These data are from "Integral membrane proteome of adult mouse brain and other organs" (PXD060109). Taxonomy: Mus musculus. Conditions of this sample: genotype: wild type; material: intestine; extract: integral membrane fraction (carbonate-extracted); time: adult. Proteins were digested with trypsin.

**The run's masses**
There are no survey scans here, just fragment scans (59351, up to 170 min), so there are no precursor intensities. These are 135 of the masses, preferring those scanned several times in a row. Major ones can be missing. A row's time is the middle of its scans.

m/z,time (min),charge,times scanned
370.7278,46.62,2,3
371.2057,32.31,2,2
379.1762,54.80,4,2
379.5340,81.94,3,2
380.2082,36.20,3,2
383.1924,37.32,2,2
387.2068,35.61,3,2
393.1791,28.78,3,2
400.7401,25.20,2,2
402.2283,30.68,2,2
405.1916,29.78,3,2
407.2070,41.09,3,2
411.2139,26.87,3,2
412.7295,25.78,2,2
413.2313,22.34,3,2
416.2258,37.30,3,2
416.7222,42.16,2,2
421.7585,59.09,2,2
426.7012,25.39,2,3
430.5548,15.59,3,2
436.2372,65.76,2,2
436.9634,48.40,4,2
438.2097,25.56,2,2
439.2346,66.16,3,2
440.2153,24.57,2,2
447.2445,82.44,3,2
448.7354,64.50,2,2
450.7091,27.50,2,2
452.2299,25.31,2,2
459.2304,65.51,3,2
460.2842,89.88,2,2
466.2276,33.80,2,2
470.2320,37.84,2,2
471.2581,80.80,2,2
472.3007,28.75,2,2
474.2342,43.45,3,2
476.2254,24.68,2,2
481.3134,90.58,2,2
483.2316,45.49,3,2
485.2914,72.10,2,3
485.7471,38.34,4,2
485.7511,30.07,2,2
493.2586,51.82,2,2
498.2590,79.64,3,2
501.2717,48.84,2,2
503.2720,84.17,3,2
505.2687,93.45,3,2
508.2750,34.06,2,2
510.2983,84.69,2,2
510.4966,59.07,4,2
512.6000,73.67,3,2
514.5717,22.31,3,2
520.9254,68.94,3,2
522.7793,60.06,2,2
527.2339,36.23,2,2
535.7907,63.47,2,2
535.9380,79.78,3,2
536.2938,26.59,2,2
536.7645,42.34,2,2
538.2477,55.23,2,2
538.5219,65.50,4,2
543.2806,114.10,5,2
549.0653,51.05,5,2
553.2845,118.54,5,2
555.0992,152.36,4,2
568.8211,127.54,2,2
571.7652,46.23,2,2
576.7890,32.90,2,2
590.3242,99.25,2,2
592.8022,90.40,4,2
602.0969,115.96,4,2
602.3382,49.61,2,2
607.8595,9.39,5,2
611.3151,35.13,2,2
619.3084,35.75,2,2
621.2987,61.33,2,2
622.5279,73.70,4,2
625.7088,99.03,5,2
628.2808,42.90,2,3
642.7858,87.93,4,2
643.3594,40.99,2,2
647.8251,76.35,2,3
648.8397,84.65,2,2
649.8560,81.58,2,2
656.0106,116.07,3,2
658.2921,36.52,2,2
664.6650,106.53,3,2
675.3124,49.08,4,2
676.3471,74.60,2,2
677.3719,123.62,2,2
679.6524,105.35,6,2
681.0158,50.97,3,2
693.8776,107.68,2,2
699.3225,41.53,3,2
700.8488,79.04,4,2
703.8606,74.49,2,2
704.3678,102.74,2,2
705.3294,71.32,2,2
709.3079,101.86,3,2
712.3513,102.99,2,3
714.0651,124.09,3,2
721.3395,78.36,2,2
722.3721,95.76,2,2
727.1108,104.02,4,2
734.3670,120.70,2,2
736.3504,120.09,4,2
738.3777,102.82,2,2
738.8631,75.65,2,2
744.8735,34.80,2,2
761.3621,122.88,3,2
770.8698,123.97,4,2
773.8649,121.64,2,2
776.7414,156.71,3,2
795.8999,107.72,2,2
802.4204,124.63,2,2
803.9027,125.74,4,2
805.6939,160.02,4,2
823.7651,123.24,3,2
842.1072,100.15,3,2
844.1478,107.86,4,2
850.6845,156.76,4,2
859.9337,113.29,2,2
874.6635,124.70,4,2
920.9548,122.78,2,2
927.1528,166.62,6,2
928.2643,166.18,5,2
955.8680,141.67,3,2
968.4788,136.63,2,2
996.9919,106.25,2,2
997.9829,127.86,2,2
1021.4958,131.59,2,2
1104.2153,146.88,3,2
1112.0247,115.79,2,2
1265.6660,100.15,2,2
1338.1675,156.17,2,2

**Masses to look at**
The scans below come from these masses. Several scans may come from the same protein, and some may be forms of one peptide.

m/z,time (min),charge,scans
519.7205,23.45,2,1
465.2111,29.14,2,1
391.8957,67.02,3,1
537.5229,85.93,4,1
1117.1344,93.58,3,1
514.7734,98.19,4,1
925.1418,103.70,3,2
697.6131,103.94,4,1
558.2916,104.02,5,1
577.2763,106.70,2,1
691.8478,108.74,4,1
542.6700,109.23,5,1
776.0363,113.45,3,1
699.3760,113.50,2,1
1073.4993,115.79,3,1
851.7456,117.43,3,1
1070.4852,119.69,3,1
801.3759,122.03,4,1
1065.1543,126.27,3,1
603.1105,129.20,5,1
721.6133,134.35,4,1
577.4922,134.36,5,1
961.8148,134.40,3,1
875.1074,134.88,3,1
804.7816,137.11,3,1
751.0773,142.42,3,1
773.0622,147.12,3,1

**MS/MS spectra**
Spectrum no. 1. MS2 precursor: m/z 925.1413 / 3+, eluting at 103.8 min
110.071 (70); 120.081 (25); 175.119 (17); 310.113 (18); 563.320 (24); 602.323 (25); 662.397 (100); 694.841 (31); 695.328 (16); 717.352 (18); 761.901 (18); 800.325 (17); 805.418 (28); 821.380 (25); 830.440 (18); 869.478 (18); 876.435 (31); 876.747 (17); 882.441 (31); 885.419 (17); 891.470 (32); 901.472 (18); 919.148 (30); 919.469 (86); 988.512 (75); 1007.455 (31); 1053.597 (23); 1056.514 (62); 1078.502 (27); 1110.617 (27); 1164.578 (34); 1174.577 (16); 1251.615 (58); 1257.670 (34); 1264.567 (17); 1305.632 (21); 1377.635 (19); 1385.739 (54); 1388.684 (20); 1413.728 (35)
Peptide call: ILEDRLEALGFQHSC[+57.0215]INDYRPVK
ID confidence: good, 90%
Source protein: ADP-ribosyl cyclase/cyclic ADP-ribose hydrolase 2 (Bst1, Q64277)
Fragment ions:
110.07 imm H
120.08 imm F
662.40 y5
694.84 y11^2+
761.90 b13^2+
805.42 b14^2+
869.48 b7
876.44 b15-18^2+
891.47 y7
919.15 parent-18^3+
919.47 parent-17^3+
1053.60 b9
1056.51 b18^2+
1110.62 b10
1164.58 y9
1251.62 y10
1257.67 b11
1305.63 b22-17^2+
1385.74 b12
1388.68 y11

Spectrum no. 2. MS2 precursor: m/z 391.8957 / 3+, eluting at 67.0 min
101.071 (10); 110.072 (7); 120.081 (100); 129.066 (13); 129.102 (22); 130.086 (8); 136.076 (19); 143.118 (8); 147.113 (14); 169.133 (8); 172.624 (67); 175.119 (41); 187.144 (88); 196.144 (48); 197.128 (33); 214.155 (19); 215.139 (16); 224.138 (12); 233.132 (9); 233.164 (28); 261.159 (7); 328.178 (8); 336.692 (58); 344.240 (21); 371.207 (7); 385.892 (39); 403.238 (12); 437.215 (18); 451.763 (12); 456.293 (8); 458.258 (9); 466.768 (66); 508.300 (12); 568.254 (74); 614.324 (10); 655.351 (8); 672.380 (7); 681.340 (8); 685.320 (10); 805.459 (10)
Peptide call: LGTPPSLPHVR
ID confidence: good, 90%
Source protein: Ubiquitin carboxyl-terminal hydrolase 33 (Usp33, Q8R5K2)
Fragment ions:
110.07 imm H
143.12 a2
175.12 y1
385.89 parent-18^3+
403.24 y7^2+
451.76 y8^2+
508.30 y4
805.46 y7

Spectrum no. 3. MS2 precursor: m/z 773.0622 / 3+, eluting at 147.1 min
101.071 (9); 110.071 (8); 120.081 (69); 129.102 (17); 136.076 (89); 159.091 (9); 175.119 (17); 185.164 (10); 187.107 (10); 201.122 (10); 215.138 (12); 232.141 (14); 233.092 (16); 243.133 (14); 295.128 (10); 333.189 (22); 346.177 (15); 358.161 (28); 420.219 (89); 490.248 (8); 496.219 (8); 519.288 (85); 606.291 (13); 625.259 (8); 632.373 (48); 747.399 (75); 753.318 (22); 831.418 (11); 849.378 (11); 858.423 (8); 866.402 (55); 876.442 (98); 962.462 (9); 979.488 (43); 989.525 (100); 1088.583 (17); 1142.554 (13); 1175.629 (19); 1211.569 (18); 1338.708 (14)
Peptide call: YGFQEQLLYSVLEDLVSTGR
ID confidence: firm, 99%
Source protein: E3 UFM1-protein ligase 1 (Ufl1, Q8CCJ3)
Fragment ions:
101.07 imm Q
120.08 imm F
136.08 imm Y
175.12 y1
187.11 SV internal
215.14 LE-28 internal
232.14 y2
243.13 LE internal
333.19 y3
358.16 LED internal
420.22 y4
496.22 b4
519.29 y5
625.26 b5
632.37 y6
747.40 y7
753.32 b6
849.38 b7-17
858.42 y8-18
866.40 b7
876.44 y8
962.46 b8-17
979.49 b8
989.53 y9
1088.58 y10
1142.55 b9
1175.63 y11
1211.57 b10-18

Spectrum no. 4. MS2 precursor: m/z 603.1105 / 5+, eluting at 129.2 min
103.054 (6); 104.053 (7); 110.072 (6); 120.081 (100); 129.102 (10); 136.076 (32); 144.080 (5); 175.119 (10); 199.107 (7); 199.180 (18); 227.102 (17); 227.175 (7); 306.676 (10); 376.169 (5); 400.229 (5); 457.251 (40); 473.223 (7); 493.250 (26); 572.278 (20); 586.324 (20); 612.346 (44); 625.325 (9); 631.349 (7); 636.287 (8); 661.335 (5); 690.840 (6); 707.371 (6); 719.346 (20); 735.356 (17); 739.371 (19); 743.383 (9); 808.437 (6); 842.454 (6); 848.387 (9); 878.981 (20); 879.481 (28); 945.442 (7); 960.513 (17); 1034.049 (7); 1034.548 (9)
Peptide call: KDLLEDKILHSHLVDYFPEFDGPQR
ID confidence: good, 90%
Source protein: Guanine nucleotide-binding protein subunit alpha-11 (Gna11, P21278)
Fragment ions:
110.07 imm H
120.08 imm F
136.08 imm Y
175.12 y1
199.18 LL-28 internal
227.10 b2-17
227.18 LL internal
400.23 y3
457.25 y4
473.22 y8^2+
572.28 y5
586.32 b15^3+
719.35 y6
842.45 b7
848.39 y7
878.98 b15^2+
879.48 b15^2+ iso1
945.44 y8
960.51 b16^2+
1034.05 b17^2+
1034.55 b17^2+ iso1

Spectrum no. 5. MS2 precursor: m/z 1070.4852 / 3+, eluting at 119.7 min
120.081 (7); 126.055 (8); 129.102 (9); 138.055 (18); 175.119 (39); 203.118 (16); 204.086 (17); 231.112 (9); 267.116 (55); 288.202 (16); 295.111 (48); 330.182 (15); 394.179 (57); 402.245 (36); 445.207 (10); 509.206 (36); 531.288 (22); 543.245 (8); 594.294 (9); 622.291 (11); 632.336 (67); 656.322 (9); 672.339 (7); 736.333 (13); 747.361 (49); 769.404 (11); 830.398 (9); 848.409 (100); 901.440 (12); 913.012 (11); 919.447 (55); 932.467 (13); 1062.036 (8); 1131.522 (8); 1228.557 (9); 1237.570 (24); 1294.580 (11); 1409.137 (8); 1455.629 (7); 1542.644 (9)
Peptide call: M[+15.9949]FVDLNPDSDKIIYSHFTC[+47.9847]ATDTENIR
ID confidence: good, 85%
Source protein: Guanine nucleotide-binding protein subunit alpha-11 (Gna11, P21278) (or a close relative)
Fragment ions:
120.08 imm F
175.12 y1
231.11 b2-64
267.12 a2
288.20 y2
295.11 b2
330.18 b3-64
394.18 b3
402.25 y3
445.21 b4-64
509.21 b4
531.29 y4
594.29 a5
622.29 b5
632.34 y5
656.32 PDSDKI internal
672.34 b6-64
736.33 b6
747.36 y6
830.40 y7-18
848.41 y7
901.44 y8-18
919.45 y8
1131.52 y19^2+
1228.56 y21-18^2+
1237.57 y21^2+
1294.58 y22^2+
1455.63 y12
1542.64 y13

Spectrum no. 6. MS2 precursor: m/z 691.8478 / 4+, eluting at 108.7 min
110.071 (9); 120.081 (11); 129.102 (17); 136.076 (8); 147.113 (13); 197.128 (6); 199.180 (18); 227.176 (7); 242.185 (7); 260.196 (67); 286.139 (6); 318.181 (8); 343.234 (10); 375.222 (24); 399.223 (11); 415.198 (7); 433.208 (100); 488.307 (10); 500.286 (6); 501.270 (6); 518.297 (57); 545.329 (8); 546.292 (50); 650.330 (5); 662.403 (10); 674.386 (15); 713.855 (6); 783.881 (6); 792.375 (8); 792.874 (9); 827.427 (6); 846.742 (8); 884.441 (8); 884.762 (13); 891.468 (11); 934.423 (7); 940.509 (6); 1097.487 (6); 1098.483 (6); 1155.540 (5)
Peptide call: ILEDRLEALGFQHSC[+47.9847]INDYRPVK
ID confidence: tentative, 40%
Source protein: ADP-ribosyl cyclase/cyclic ADP-ribose hydrolase 2 (Bst1, Q64277), if the peptide is right
Fragment ions:
110.07 imm H
120.08 imm F
129.10 y1-18
136.08 imm Y
147.11 y1
199.18 a2
227.18 b2
318.18 LGF internal
343.23 y3
518.30 b9-18^2+
662.40 y5
846.74 y21^3+
884.44 y22^3+
891.47 y7
940.51 b8
1155.54 y9

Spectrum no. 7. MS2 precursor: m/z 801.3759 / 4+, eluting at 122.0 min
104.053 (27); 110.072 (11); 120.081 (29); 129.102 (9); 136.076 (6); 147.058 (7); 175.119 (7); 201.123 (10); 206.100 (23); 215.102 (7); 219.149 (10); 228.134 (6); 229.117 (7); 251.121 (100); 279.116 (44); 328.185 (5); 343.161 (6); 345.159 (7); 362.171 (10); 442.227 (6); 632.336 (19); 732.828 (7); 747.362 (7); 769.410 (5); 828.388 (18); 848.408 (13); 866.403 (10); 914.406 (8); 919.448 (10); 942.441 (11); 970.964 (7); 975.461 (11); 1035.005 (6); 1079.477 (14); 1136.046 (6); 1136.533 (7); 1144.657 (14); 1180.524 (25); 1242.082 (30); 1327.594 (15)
Relative to scan 5, the neutral mass is about 6.96 Da lighter. Recurring here: that scan's y1, y5, y6, y7 and y8.
Peptide call: MFVDLNPDSDKIIYSHFTC[+57.0215]ATDTENIR
ID confidence: firm, 99%
Source protein: Guanine nucleotide-binding protein subunit alpha-11 (Gna11, P21278) (or a close relative)
Fragment ions:
104.05 imm M
110.07 imm H
120.08 imm F
136.08 imm Y
175.12 y1
201.12 DL-28 internal
215.10 VD internal
228.13 LN internal
229.12 DL internal
251.12 a2
279.12 b2
328.19 VDL internal
343.16 DLN internal
362.17 FVD internal
442.23 VDLN internal
632.34 y5
732.83 y12^2+
747.36 y6
828.39 y21^3+
848.41 y7
866.40 y22^3+
919.45 y8
942.44 y24^3+
970.96 y16^2+
975.46 y25^3+
1035.01 y17^2+
1079.48 y9
1136.05 y19^2+
1180.52 y10
1242.08 y21^2+
1327.59 y11

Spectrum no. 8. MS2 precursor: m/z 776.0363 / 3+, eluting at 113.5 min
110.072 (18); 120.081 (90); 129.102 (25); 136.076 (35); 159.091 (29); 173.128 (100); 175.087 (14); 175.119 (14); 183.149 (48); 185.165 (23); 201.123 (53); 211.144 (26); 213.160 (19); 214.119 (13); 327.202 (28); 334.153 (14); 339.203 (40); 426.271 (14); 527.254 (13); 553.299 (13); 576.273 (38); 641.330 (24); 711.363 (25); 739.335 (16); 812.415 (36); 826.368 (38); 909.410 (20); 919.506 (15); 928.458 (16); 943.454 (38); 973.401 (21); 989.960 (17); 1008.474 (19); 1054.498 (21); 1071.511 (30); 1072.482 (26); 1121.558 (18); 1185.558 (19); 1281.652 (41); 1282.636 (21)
Peptide call: SLFWENNHLLVM[+15.9949]SYGENTR
ID confidence: firm, 99%
Source protein: ADP-ribosyl cyclase/cyclic ADP-ribose hydrolase 2 (Bst1, Q64277)
Fragment ions:
110.07 imm H
120.08 imm F
136.08 imm Y
159.09 imm W
173.13 a2
175.12 y1
201.12 b2
334.15 FW internal
576.27 y5
739.34 y6
826.37 y7
909.41 y8-64
973.40 y8
989.96 y16^2+
1008.47 y9-64
1072.48 y9
1121.56 y10-64
1185.56 y10
Further peaks fit a co-eluting peptide: LVNVSSMGGTVPLQMTSAYAATK, charge 3, m/z 776.07; its peaks: b2 213.16, b3 327.20, b4 426.27, y5 553.30, y7 711.36, y8 812.42, y9 943.45, y10 1071.51, y12 1281.65

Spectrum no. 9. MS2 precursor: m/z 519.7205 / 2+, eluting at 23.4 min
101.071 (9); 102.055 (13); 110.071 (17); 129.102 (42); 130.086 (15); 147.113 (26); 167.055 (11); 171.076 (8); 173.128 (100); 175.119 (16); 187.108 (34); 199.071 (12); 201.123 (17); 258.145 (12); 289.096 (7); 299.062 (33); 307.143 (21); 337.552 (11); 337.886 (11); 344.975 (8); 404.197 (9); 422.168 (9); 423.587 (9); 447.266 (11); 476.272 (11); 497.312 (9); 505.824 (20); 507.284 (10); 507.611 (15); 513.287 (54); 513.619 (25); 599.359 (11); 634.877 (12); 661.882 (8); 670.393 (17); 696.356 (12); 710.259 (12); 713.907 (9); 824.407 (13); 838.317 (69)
Peptide call: SLGAC[+57.0215]QDC[+57.0215]K
ID confidence: firm, 99%
Source protein: Ubiquitin carboxyl-terminal hydrolase 33 (Usp33, Q8R5K2)
Fragment ions:
101.07 imm Q
129.10 y1-18
130.09 y1-17
147.11 y1
173.13 a2
201.12 b2
258.15 b3
289.10 GAC[+57.0215] internal
307.14 y2
422.17 y3
710.26 y5
838.32 y7

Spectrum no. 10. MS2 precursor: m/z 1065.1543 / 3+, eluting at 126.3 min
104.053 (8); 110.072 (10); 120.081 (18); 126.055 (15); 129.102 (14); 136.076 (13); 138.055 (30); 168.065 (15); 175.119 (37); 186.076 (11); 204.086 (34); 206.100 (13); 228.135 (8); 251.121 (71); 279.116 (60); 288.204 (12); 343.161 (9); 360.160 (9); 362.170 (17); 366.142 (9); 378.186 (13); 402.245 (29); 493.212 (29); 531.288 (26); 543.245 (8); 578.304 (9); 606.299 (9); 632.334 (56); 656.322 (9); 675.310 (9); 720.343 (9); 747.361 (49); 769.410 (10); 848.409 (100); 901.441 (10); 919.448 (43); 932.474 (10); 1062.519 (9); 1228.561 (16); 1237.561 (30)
Relative to scan 7, this peptide measures about 9.03 Da lighter. Shared peaks include scan 7's b2, y1, y5, y6, y7 and y8. Moved by the same mass, divided by the ion's charge: that scan's y21^2+ to 1237.56.
Peptide call: MFVDLNPDSDKIIYSHFTC[+47.9847]ATDTENIR
ID confidence: fair, 75%
Source protein: Guanine nucleotide-binding protein subunit alpha-11 (Gna11, P21278) (or a close relative), if the peptide is right
Fragment ions:
104.05 imm M
110.07 imm H
120.08 imm F
136.08 imm Y
175.12 y1
228.14 LN internal
251.12 a2
279.12 b2
288.20 y2
343.16 DLN internal
362.17 FVD internal
378.19 b3
402.25 y3
493.21 b4
531.29 y4
578.30 a5
606.30 b5
632.33 y5
656.32 PDSDKI internal
720.34 b6
747.36 y6
848.41 y7
901.44 y8-18
919.45 y8
1062.52 b18^2+
1228.56 y21-18^2+
1237.56 y21^2+

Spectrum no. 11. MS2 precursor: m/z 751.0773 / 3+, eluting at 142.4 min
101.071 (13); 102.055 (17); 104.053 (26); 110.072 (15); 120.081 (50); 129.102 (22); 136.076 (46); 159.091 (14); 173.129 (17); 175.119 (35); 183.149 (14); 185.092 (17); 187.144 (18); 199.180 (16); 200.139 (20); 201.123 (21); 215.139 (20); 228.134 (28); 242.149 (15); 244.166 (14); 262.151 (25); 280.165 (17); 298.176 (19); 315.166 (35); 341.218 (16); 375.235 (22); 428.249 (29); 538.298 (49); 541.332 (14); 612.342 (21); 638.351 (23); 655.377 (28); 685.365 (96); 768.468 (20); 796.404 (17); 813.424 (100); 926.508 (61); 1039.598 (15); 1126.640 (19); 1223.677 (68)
Peptide call: ISNLLNIMEPSLLQFYISR
ID confidence: firm, 99%
Source protein: Ubiquitin carboxyl-terminal hydrolase 33 (Usp33, Q8R5K2)
Fragment ions:
101.07 imm Q
102.06 imm E
104.05 imm M
120.08 imm F
136.08 imm Y
173.13 a2
175.12 y1
185.09 PS internal
200.14 NL-28 internal
201.12 b2
228.13 NL internal
242.15 LQ internal
262.15 y2
280.17 PSL-18 internal
298.18 PSL internal
315.17 b3
341.22 NLL internal
375.24 y3
428.25 b4
538.30 y4
541.33 b5
612.34 y10^2+
638.35 b6-17
655.38 b6
685.37 y5
768.47 b7
796.40 y6-17
813.42 y6
926.51 y7
1039.60 y8
1223.68 y10

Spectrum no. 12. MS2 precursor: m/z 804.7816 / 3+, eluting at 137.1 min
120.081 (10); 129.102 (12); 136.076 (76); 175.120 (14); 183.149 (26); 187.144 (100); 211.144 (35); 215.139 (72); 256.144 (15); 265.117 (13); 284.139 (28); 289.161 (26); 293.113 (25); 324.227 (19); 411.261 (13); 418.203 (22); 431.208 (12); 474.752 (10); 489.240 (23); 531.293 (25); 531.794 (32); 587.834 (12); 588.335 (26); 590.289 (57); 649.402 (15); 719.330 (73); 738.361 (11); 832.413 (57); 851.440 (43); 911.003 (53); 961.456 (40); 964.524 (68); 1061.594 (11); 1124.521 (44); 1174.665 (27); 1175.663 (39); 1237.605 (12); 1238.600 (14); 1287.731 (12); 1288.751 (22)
Peptide call: TIITYPWFQNSSVILFLNKK
ID confidence: tentative, 60%
Source protein: Guanine nucleotide-binding protein subunit alpha-11 (Gna11, P21278) (or a close relative), if the peptide is right
Fragment ions:
120.08 imm F
129.10 y1-18
136.08 imm Y
187.14 a2
215.14 b2
411.26 b4-18
431.21 PWF internal
649.40 y5
911.00 y15^2+
Further peaks fit a co-eluting peptide: IPLHFENIPLLYEIETAENR, charge 3, m/z 804.42; its peaks: y1 175.12, b2 211.14, y2 289.16, b3 324.23, y3 418.20, y4 489.24, y5 590.29, y6 719.33, y7 832.41, b7 851.44, y8 961.46, b8 964.52, y9 1124.52, b10 1174.67, y10 1237.61

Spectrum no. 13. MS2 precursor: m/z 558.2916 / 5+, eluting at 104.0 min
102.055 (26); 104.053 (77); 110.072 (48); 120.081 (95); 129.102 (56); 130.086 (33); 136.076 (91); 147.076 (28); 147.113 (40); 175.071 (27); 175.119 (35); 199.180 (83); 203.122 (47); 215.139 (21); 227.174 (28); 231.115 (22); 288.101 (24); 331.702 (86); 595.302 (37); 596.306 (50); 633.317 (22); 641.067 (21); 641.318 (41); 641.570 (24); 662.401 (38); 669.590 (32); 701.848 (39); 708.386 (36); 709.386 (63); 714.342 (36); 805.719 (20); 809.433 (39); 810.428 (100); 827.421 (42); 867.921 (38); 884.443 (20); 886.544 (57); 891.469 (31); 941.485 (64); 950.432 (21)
Peptide call: ILEDRLEALGFQHSC[+71.0371]INDYRPVK
ID confidence: tentative, 40%
Source protein: ADP-ribosyl cyclase/cyclic ADP-ribose hydrolase 2 (Bst1, Q64277), if the peptide is right
Fragment ions:
102.06 imm E
110.07 imm H
120.08 imm F
129.10 y1-18
130.09 y1-17
136.08 imm Y
147.11 y1
199.18 a2
227.17 b2
331.70 y5^2+
595.30 b15^3+
633.32 y10^2+
662.40 y5
701.85 y11^2+
867.92 y14^2+
891.47 y7

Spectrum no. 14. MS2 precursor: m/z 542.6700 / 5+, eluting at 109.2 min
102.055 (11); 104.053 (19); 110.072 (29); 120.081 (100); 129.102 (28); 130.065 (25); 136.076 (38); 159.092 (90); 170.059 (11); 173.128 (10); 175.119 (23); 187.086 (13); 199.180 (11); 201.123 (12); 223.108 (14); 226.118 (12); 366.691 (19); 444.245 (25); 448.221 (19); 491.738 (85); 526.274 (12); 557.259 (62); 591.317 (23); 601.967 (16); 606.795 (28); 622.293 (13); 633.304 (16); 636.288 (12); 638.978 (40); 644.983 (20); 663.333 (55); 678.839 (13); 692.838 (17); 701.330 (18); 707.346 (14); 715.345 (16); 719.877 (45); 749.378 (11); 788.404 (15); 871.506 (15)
Peptide call: DKSLFWENNHLLVMSYGENTRR
ID confidence: firm, 99%
Source protein: ADP-ribosyl cyclase/cyclic ADP-ribose hydrolase 2 (Bst1, Q64277)
Fragment ions:
102.06 imm E
104.05 imm M
110.07 imm H
120.08 imm F
136.08 imm Y
159.09 imm W
173.13 SL-28 internal
175.12 y1
201.12 SL internal
226.12 b2-18
366.69 y6^2+
444.25 b4
448.22 y7^2+
491.74 y8^2+
557.26 y9^2+
591.32 b5
601.97 y15^3+
606.80 y10^2+
636.29 b10^2+
644.98 y16^3+
663.33 y11^2+
692.84 b11^2+
715.35 y6-17
719.88 y12^2+
749.38 b12^2+
788.40 y13^2+

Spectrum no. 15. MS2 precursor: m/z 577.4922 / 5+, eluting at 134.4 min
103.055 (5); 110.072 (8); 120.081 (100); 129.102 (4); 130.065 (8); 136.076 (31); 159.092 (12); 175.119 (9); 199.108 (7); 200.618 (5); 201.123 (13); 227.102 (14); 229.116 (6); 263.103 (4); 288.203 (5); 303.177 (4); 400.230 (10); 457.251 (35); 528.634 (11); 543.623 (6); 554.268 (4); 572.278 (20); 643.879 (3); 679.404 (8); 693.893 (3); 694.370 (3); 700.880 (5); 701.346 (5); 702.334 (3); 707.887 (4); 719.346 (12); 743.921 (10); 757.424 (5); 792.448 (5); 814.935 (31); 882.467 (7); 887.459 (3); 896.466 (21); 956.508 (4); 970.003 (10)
Against scan 4, the neutral mass is about 128.09 Da lighter. Recurring here: scan 4's y1, y3, y4, y5 and y6. Shifted by that mass, divided by the ion's charge: that scan's b15^2+ to 814.94 (b14^2+ here), b15^3+ to 543.62 (b14^3+ here), b16^2+ to 896.47 (b15^2+ here), b17^2+ to 970.00 (b16^2+ here).
Peptide call: DLLEDKILHSHLVDYFPEFDGPQR
ID confidence: firm, 99%
Source protein: Guanine nucleotide-binding protein subunit alpha-11 (Gna11, P21278)
Fragment ions:
110.07 imm H
120.08 imm F
136.08 imm Y
175.12 y1
199.11 PE-28 internal
200.62 y3^2+
201.12 a2
227.10 PE internal
229.12 b2
263.10 FD internal
303.18 y2
400.23 y3
457.25 y4
543.62 b14^3+
554.27 y5-18
572.28 y5
707.89 b12^2+
719.35 y6
757.42 b13^2+
814.94 b14^2+
887.46 b15-18^2+
896.47 b15^2+
970.00 b16^2+

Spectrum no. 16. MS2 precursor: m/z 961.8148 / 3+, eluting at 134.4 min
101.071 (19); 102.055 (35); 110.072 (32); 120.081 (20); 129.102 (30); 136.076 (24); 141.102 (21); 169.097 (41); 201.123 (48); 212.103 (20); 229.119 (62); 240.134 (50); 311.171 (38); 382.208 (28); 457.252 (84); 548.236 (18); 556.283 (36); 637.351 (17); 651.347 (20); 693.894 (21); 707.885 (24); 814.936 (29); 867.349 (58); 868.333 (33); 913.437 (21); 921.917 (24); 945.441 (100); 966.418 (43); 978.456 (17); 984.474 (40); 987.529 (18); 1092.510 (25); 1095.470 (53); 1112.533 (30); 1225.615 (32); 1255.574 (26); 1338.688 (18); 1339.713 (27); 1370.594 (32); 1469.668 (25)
The same neutral mass as scan 15, in a different charge state and at about the same time. The peaks in common include that scan's b2, b12^2+, b14^2+ and y4.
Peptide call: DLLEDKILHSHLVDYFPEFDGPQR
ID confidence: good, 90%
Source protein: Guanine nucleotide-binding protein subunit alpha-11 (Gna11, P21278)
Fragment ions:
101.07 imm Q
102.06 imm E
110.07 imm H
120.08 imm F
136.08 imm Y
201.12 a2
229.12 b2
457.25 y4
651.35 b11^2+
707.89 b12^2+
814.94 b14^2+
945.44 y8
1092.51 y9
1255.57 y10
1370.59 y11
1469.67 y12

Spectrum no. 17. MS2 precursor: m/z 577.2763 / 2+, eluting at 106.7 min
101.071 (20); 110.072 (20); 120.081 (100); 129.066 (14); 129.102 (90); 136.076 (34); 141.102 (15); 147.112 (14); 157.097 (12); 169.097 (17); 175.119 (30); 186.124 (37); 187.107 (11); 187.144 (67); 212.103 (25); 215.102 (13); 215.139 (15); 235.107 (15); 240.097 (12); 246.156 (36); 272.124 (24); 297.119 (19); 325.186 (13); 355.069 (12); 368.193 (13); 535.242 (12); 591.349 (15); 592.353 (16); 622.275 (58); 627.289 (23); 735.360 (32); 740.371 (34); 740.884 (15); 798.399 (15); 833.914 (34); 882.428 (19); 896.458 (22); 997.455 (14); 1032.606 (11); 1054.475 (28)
Peptide call: VGDFLSWC[+71.0371]R
ID confidence: fair, 70%
Source protein: ADP-ribosyl cyclase/cyclic ADP-ribose hydrolase 2 (Bst1, Q64277), if the peptide is right
Fragment ions:
120.08 imm F
129.10 a2
157.10 b2
175.12 y1
272.12 b3
535.24 y3
622.28 y4
735.36 y5
882.43 y6
997.46 y7
1054.48 y8

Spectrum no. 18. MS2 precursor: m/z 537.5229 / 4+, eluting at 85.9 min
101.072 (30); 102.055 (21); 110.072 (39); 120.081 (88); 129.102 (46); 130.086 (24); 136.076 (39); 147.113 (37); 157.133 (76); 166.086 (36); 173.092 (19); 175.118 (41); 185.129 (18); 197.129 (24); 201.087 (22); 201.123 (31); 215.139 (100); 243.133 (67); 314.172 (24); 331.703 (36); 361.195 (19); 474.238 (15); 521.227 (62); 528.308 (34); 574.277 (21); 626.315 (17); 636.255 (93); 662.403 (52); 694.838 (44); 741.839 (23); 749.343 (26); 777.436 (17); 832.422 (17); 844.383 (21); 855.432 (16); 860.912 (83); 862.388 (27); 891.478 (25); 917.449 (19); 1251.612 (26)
Against scan 1, the neutral mass is about 626.34 Da lighter. Shared peaks include that scan's y5, y7, y10 and y11^2+. Moved by the same mass: scan 1's b7 to 243.13 (b2 here).
Peptide call: LEALGFQHSC[+57.0215]INDYRPVK
ID confidence: firm, 99%
Source protein: ADP-ribosyl cyclase/cyclic ADP-ribose hydrolase 2 (Bst1, Q64277)
Fragment ions:
101.07 imm Q
102.06 imm E
110.07 imm H
120.08 imm F
129.10 y1-18
130.09 y1-17
136.08 imm Y
147.11 y1
157.13 AL-28 internal
173.09 EA-28 internal
185.13 AL internal
197.13 PV internal
201.09 EA internal
215.14 a2
243.13 b2
314.17 b3
331.70 y5^2+
574.28 y14^3+
626.32 y10^2+
662.40 y5
694.84 y11^2+
777.44 y6
860.91 y14^2+
891.48 y7
917.45 y15^2+
1251.61 y10

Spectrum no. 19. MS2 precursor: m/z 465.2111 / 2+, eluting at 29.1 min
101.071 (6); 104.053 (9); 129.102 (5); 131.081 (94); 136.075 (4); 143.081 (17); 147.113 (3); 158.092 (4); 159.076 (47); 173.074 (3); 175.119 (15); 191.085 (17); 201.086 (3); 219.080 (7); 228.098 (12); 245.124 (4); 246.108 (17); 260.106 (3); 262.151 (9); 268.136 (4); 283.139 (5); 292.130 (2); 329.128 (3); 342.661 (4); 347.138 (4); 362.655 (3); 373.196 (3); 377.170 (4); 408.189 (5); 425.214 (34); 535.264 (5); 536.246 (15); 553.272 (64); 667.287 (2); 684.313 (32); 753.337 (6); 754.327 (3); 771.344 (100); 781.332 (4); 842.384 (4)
Peptide call: SASMQYSR
ID confidence: firm, 99%
Source protein: ADP-ribosyl cyclase/cyclic ADP-ribose hydrolase 2 (Bst1, Q64277)
Fragment ions:
101.07 imm Q
104.05 imm M
131.08 a2
136.08 imm Y
158.09 y1-17
159.08 b2
175.12 y1
191.09 SM-28 internal
219.08 SM internal
228.10 b3-18
245.12 y2-17
246.11 b3
260.11 MQ internal
262.15 y2
268.14 y4-18^2+
292.13 QY internal
329.13 SMQ-18 internal
342.66 y5^2+
347.14 SMQ internal
377.17 y6-18^2+
408.19 y3-17
425.21 y3
535.26 y4-18
536.25 y4-17
553.27 y4
667.29 y5-17
684.31 y5
753.34 y6-18
771.34 y6
842.38 y7

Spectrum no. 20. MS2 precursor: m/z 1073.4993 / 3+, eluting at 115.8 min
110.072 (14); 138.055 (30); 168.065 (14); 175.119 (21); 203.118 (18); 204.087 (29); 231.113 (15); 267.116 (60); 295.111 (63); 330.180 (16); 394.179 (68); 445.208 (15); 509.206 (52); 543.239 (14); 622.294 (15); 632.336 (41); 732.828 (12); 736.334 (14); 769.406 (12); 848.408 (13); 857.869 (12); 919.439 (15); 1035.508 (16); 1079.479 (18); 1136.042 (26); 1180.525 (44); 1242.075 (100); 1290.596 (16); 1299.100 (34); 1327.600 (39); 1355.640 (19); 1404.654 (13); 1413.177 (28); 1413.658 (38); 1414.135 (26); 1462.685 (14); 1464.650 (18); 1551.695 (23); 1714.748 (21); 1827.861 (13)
Against scan 5, this peptide measures about 9.04 Da heavier. Shared peaks include scan 5's b3, b4, b5, b6, y1, y5, y7 and y8. Shifted by that mass, divided by the ion's charge: that scan's y12 to 1464.65, y13 to 1551.70, y19^2+ to 1136.04, y21^2+ to 1242.08, y22^2+ to 1299.10.
Peptide call: M[+15.9949]FVDLNPDSDKIIYSHFTC[+57.0215]ATDTENIR
ID confidence: firm, 99%
Source protein: Guanine nucleotide-binding protein subunit alpha-11 (Gna11, P21278) (or a close relative)
Fragment ions:
110.07 imm H
175.12 y1
231.11 b2-64
267.12 a2
295.11 b2
330.18 b3-64
394.18 b3
445.21 b4-64
509.21 b4
543.24 PDSDK internal
622.29 b5
632.34 y5
732.83 y12^2+
736.33 b6
848.41 y7
857.87 y14^2+
919.44 y8
1079.48 y9
1136.04 y19^2+
1180.53 y10
1242.08 y21^2+
1290.60 y22-17^2+
1299.10 y22^2+
1327.60 y11
1355.64 y23^2+
1404.65 y24-17^2+
1413.18 y24^2+
1462.69 y25^2+
1464.65 y12
1551.70 y13
1714.75 y14

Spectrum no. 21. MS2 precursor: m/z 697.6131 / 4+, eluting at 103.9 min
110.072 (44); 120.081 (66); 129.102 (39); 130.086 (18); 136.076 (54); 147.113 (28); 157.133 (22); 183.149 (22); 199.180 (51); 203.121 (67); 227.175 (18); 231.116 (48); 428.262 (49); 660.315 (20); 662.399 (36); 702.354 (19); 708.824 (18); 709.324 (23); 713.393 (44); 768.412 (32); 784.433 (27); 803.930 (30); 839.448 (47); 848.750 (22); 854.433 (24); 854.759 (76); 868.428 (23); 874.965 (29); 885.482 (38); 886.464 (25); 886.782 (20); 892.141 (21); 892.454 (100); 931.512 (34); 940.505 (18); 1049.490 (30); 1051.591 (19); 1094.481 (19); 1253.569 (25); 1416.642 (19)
Peptide call: ILEDRLEALGFQHSC[+71.0371]INDYRPVK
ID confidence: speculative, 30%
Source protein: ADP-ribosyl cyclase/cyclic ADP-ribose hydrolase 2 (Bst1, Q64277), if the peptide is right
Fragment ions:
110.07 imm H
120.08 imm F
129.10 y1-18
130.09 y1-17
136.08 imm Y
147.11 y1
199.18 a2
227.18 b2
662.40 y5
854.43 y21^3+
892.45 b15^2+
940.51 b8

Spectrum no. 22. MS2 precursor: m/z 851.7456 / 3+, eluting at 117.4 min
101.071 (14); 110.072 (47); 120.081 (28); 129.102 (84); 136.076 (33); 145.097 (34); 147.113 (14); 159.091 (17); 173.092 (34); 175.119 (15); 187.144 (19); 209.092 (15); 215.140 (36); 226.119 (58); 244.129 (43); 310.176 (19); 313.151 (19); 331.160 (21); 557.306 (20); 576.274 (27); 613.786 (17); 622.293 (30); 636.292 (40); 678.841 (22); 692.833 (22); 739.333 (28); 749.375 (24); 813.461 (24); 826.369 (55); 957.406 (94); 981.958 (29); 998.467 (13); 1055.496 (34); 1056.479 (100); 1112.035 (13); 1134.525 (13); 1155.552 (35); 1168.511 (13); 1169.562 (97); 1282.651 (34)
Against scan 14, the neutral mass is about 156.10 Da lighter. Shared peaks include scan 14's b10^2+, b11^2+, b12^2+ and y1.
Peptide call: DKSLFWENNHLLVMSYGENTR
ID confidence: firm, 99%
Source protein: ADP-ribosyl cyclase/cyclic ADP-ribose hydrolase 2 (Bst1, Q64277)
Fragment ions:
110.07 imm H
120.08 imm F
136.08 imm Y
159.09 imm W
175.12 y1
226.12 b2-18
244.13 b2
313.15 b3-18
331.16 b3
576.27 y5
636.29 b10^2+
692.83 b11^2+
739.33 y6
749.38 b12^2+
826.37 y7
957.41 y8
981.96 y16^2+
1055.50 y17^2+
1056.48 y9
1112.04 y18^2+
1134.53 b9
1155.55 y19^2+
1169.56 y10
1282.65 y11

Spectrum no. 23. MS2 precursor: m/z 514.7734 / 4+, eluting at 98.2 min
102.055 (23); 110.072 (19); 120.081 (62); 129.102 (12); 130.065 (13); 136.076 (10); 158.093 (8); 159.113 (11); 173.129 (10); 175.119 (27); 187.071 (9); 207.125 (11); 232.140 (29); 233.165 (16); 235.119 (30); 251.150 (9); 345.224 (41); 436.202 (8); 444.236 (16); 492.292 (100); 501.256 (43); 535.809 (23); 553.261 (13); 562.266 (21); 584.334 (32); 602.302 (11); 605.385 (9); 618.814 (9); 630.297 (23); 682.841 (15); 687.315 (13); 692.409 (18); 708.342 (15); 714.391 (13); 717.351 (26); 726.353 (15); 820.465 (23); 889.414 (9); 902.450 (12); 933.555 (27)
Peptide call: RWTGEGTTPHLQSIFLGR
ID confidence: firm, 99%
Source protein: a variant or close relative of ADP-ribosyl cyclase/cyclic ADP-ribose hydrolase 2 (Bst1, Q64277)
Fragment ions:
102.06 imm E
110.07 imm H
120.08 imm F
158.09 y1-17
175.12 y1
187.07 GE internal
207.13 PH-28 internal
232.14 y2
235.12 PH internal
251.15 HL internal
345.22 y3
436.20 b8-18^2+
444.24 b3
492.29 y4
501.26 b4
535.81 y9^2+
553.26 b10-18^2+
562.27 b10^2+
584.33 y10^2+
602.30 a5
618.81 b11^2+
630.30 b5
682.84 b12^2+
687.32 b6
692.41 y6
717.35 b13-18^2+
726.35 b13^2+
820.47 y7
889.41 b8
933.56 y8

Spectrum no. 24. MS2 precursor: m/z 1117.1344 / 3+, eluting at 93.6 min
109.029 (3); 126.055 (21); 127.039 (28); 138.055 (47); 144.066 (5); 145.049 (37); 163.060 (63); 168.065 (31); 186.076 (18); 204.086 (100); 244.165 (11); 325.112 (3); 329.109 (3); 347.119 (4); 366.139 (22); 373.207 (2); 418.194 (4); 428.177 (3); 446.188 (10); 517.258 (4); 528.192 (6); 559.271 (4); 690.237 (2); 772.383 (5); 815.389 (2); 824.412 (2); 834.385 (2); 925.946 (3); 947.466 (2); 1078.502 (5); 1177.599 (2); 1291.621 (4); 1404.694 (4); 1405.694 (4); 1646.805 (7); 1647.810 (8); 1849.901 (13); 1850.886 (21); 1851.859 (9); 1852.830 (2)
Peptide call: no confident match

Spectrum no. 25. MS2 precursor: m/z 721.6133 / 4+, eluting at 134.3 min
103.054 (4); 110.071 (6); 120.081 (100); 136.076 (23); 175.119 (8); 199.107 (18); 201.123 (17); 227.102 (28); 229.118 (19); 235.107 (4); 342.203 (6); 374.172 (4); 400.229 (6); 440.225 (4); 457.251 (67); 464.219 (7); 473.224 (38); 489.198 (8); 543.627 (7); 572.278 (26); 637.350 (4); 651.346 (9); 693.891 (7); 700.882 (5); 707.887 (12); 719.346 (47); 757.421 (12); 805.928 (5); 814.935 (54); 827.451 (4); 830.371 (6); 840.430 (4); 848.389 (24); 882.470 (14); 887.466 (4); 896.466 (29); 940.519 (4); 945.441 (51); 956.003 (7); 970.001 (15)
Same neutral mass as scan 15, in a different charge state and at about the same time. Shared peaks include that scan's b14^3+, b15^2+, b16^2+, y1, y3, y4, y5 and y6.
Peptide call: DLLEDKILHSHLVDYFPEFDGPQR
ID confidence: firm, 99%
Source protein: Guanine nucleotide-binding protein subunit alpha-11 (Gna11, P21278)
Fragment ions:
110.07 imm H
120.08 imm F
136.08 imm Y
175.12 y1
199.11 PE-28 internal
201.12 a2
227.10 PE internal
229.12 b2
342.20 b3
374.17 FPE internal
400.23 y3
440.23 y4-17
457.25 y4
464.22 y8-18^2+
473.22 y8^2+
489.20 PEFD internal
543.63 b14^3+
572.28 y5
651.35 b11^2+
707.89 b12^2+
719.35 y6
757.42 b13^2+
805.93 b14-18^2+
814.94 b14^2+
827.45 b7
830.37 y7-18
848.39 y7
887.47 b15-18^2+
896.47 b15^2+
945.44 y8
970.00 b16^2+

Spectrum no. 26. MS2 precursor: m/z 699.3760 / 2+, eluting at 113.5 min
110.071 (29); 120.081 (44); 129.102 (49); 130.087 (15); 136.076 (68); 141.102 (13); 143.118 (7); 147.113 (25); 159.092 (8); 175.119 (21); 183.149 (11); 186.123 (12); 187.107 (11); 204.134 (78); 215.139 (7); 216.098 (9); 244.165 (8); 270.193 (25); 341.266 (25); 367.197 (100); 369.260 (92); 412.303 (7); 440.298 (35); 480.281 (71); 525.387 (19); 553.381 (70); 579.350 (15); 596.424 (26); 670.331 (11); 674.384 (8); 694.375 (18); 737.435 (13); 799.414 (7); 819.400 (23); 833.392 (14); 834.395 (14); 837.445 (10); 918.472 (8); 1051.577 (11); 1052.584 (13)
Peptide call: RLVALC[+47.9847]DVLYGK
ID confidence: good, 90%
Source protein: ADP-ribosyl cyclase/cyclic ADP-ribose hydrolase 2 (Bst1, Q64277)
Fragment ions:
129.10 y1-18
130.09 y1-17
136.08 imm Y
147.11 y1
186.12 y2-18
187.11 y2-17
204.13 y2
270.19 b2
341.27 a3
367.20 y3
369.26 b3
412.30 a4
440.30 b4
480.28 y4
525.39 a5
553.38 b5
579.35 y5
694.38 y6
819.40 b7
918.47 b8

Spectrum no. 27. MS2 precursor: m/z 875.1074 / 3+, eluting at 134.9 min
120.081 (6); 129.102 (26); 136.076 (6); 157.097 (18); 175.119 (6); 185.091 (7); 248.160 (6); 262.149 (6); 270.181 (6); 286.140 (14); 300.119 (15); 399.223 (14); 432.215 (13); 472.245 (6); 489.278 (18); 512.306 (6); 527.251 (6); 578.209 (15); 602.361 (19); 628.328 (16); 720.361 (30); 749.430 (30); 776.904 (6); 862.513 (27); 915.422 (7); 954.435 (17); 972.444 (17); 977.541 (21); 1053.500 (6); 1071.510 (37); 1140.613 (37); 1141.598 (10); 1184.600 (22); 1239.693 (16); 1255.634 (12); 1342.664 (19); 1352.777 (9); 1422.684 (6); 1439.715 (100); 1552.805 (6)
Peptide call: GVLDKDPC[+57.0215]SVLPSDYDLFINLSR
ID confidence: firm, 99%
Source protein: ADP-ribosyl cyclase/cyclic ADP-ribose hydrolase 2 (Bst1, Q64277)
Fragment ions:
120.08 imm F
129.10 a2
136.08 imm Y
157.10 b2
175.12 y1
185.09 PS internal
262.15 y2
270.18 b3
300.12 PSD internal
489.28 y4
527.25 b10-18^2+
578.21 PSDYD internal
602.36 y5
628.33 b6
720.36 y12^2+
749.43 y6
776.90 y13^2+
862.51 y7
954.44 b9-18
972.44 b9
977.54 y8
1053.50 b10-18
1071.51 b10
1140.61 y9
1184.60 b11
1255.63 y10
1342.66 y11
1422.68 y12-17
1439.72 y12
1552.81 y13
Further peaks fit a co-eluting peptide: GDILLVSDHVVELLTK, charge 2, m/z 876.00; its peaks: y2 248.16, b3 286.14, b4 399.22, b5 512.31, y11 1239.69, y12 1352.78

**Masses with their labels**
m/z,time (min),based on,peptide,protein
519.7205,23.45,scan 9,SLGAC[+57.0215]QDC[+57.0215]K,Usp33
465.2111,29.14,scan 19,SASMQYSR,Bst1
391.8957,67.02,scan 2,LGTPPSLPHVR,Usp33
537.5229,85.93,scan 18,LEALGFQHSC[+57.0215]INDYRPVK,Bst1
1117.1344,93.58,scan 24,unassigned,-
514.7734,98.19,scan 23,RWTGEGTTPHLQSIFLGR,a variant or close relative of Bst1
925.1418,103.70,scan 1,ILEDRLEALGFQHSC[+57.0215]INDYRPVK,Bst1
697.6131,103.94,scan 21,ILEDRLEALGFQHSC[+71.0371]INDYRPVK (only a guess),"Bst1, if the peptide is right"
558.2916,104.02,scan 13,ILEDRLEALGFQHSC[+71.0371]INDYRPVK (only a guess),"Bst1, if the peptide is right"
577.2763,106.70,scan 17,VGDFLSWC[+71.0371]R (uncertain),"Bst1, if the peptide is right"
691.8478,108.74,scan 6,ILEDRLEALGFQHSC[+47.9847]INDYRPVK (only a guess),"Bst1, if the peptide is right"
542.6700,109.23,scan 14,DKSLFWENNHLLVMSYGENTRR,Bst1
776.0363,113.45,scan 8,SLFWENNHLLVM[+15.9949]SYGENTR,Bst1
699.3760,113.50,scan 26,RLVALC[+47.9847]DVLYGK,Bst1
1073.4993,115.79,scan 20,M[+15.9949]FVDLNPDSDKIIYSHFTC[+57.0215]ATDTENIR,Gna11 (or a close relative)
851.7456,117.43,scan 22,DKSLFWENNHLLVMSYGENTR,Bst1
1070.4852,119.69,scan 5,M[+15.9949]FVDLNPDSDKIIYSHFTC[+47.9847]ATDTENIR,Gna11 (or a close relative)
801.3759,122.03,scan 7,MFVDLNPDSDKIIYSHFTC[+57.0215]ATDTENIR,Gna11 (or a close relative)
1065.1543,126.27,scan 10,MFVDLNPDSDKIIYSHFTC[+47.9847]ATDTENIR (uncertain),"Gna11 (or a close relative), if the peptide is right"
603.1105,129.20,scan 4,KDLLEDKILHSHLVDYFPEFDGPQR,Gna11
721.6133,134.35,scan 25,DLLEDKILHSHLVDYFPEFDGPQR,Gna11
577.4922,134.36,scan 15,DLLEDKILHSHLVDYFPEFDGPQR,Gna11
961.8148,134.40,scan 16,DLLEDKILHSHLVDYFPEFDGPQR,Gna11
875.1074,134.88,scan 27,GVLDKDPC[+57.0215]SVLPSDYDLFINLSR,Bst1
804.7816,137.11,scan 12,TIITYPWFQNSSVILFLNKK (uncertain),"Gna11 (or a close relative), if the peptide is right"
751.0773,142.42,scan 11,ISNLLNIMEPSLLQFYISR,Usp33
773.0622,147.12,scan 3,YGFQEQLLYSVLEDLVSTGR,Ufl1

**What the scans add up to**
- Scans 1, 8, 14, 18, 19, 22, 23, 26 and 27: 9 peptides of ADP-ribosyl cyclase/cyclic ADP-ribose hydrolase 2 (Bst1, Q64277) or of its close relatives. Scans 6, 13, 17 and 21 may belong here too.
- Scans 2, 9 and 11: 3 peptides of Ubiquitin carboxyl-terminal hydrolase 33 (Usp33, Q8R5K2). These scans cover residues 26-34, 96-106 and 693-711 of its 909 residues.
- Scans 4, 5, 7, 15, 16, 20 and 25: 3 peptides of Guanine nucleotide-binding protein subunit alpha-11 (Gna11, P21278). These scans cover residues 276-300 and 312-338 of its 359 residues. 1 of the peptides could also come from a close relative. Scans 10 and 12 may belong here too.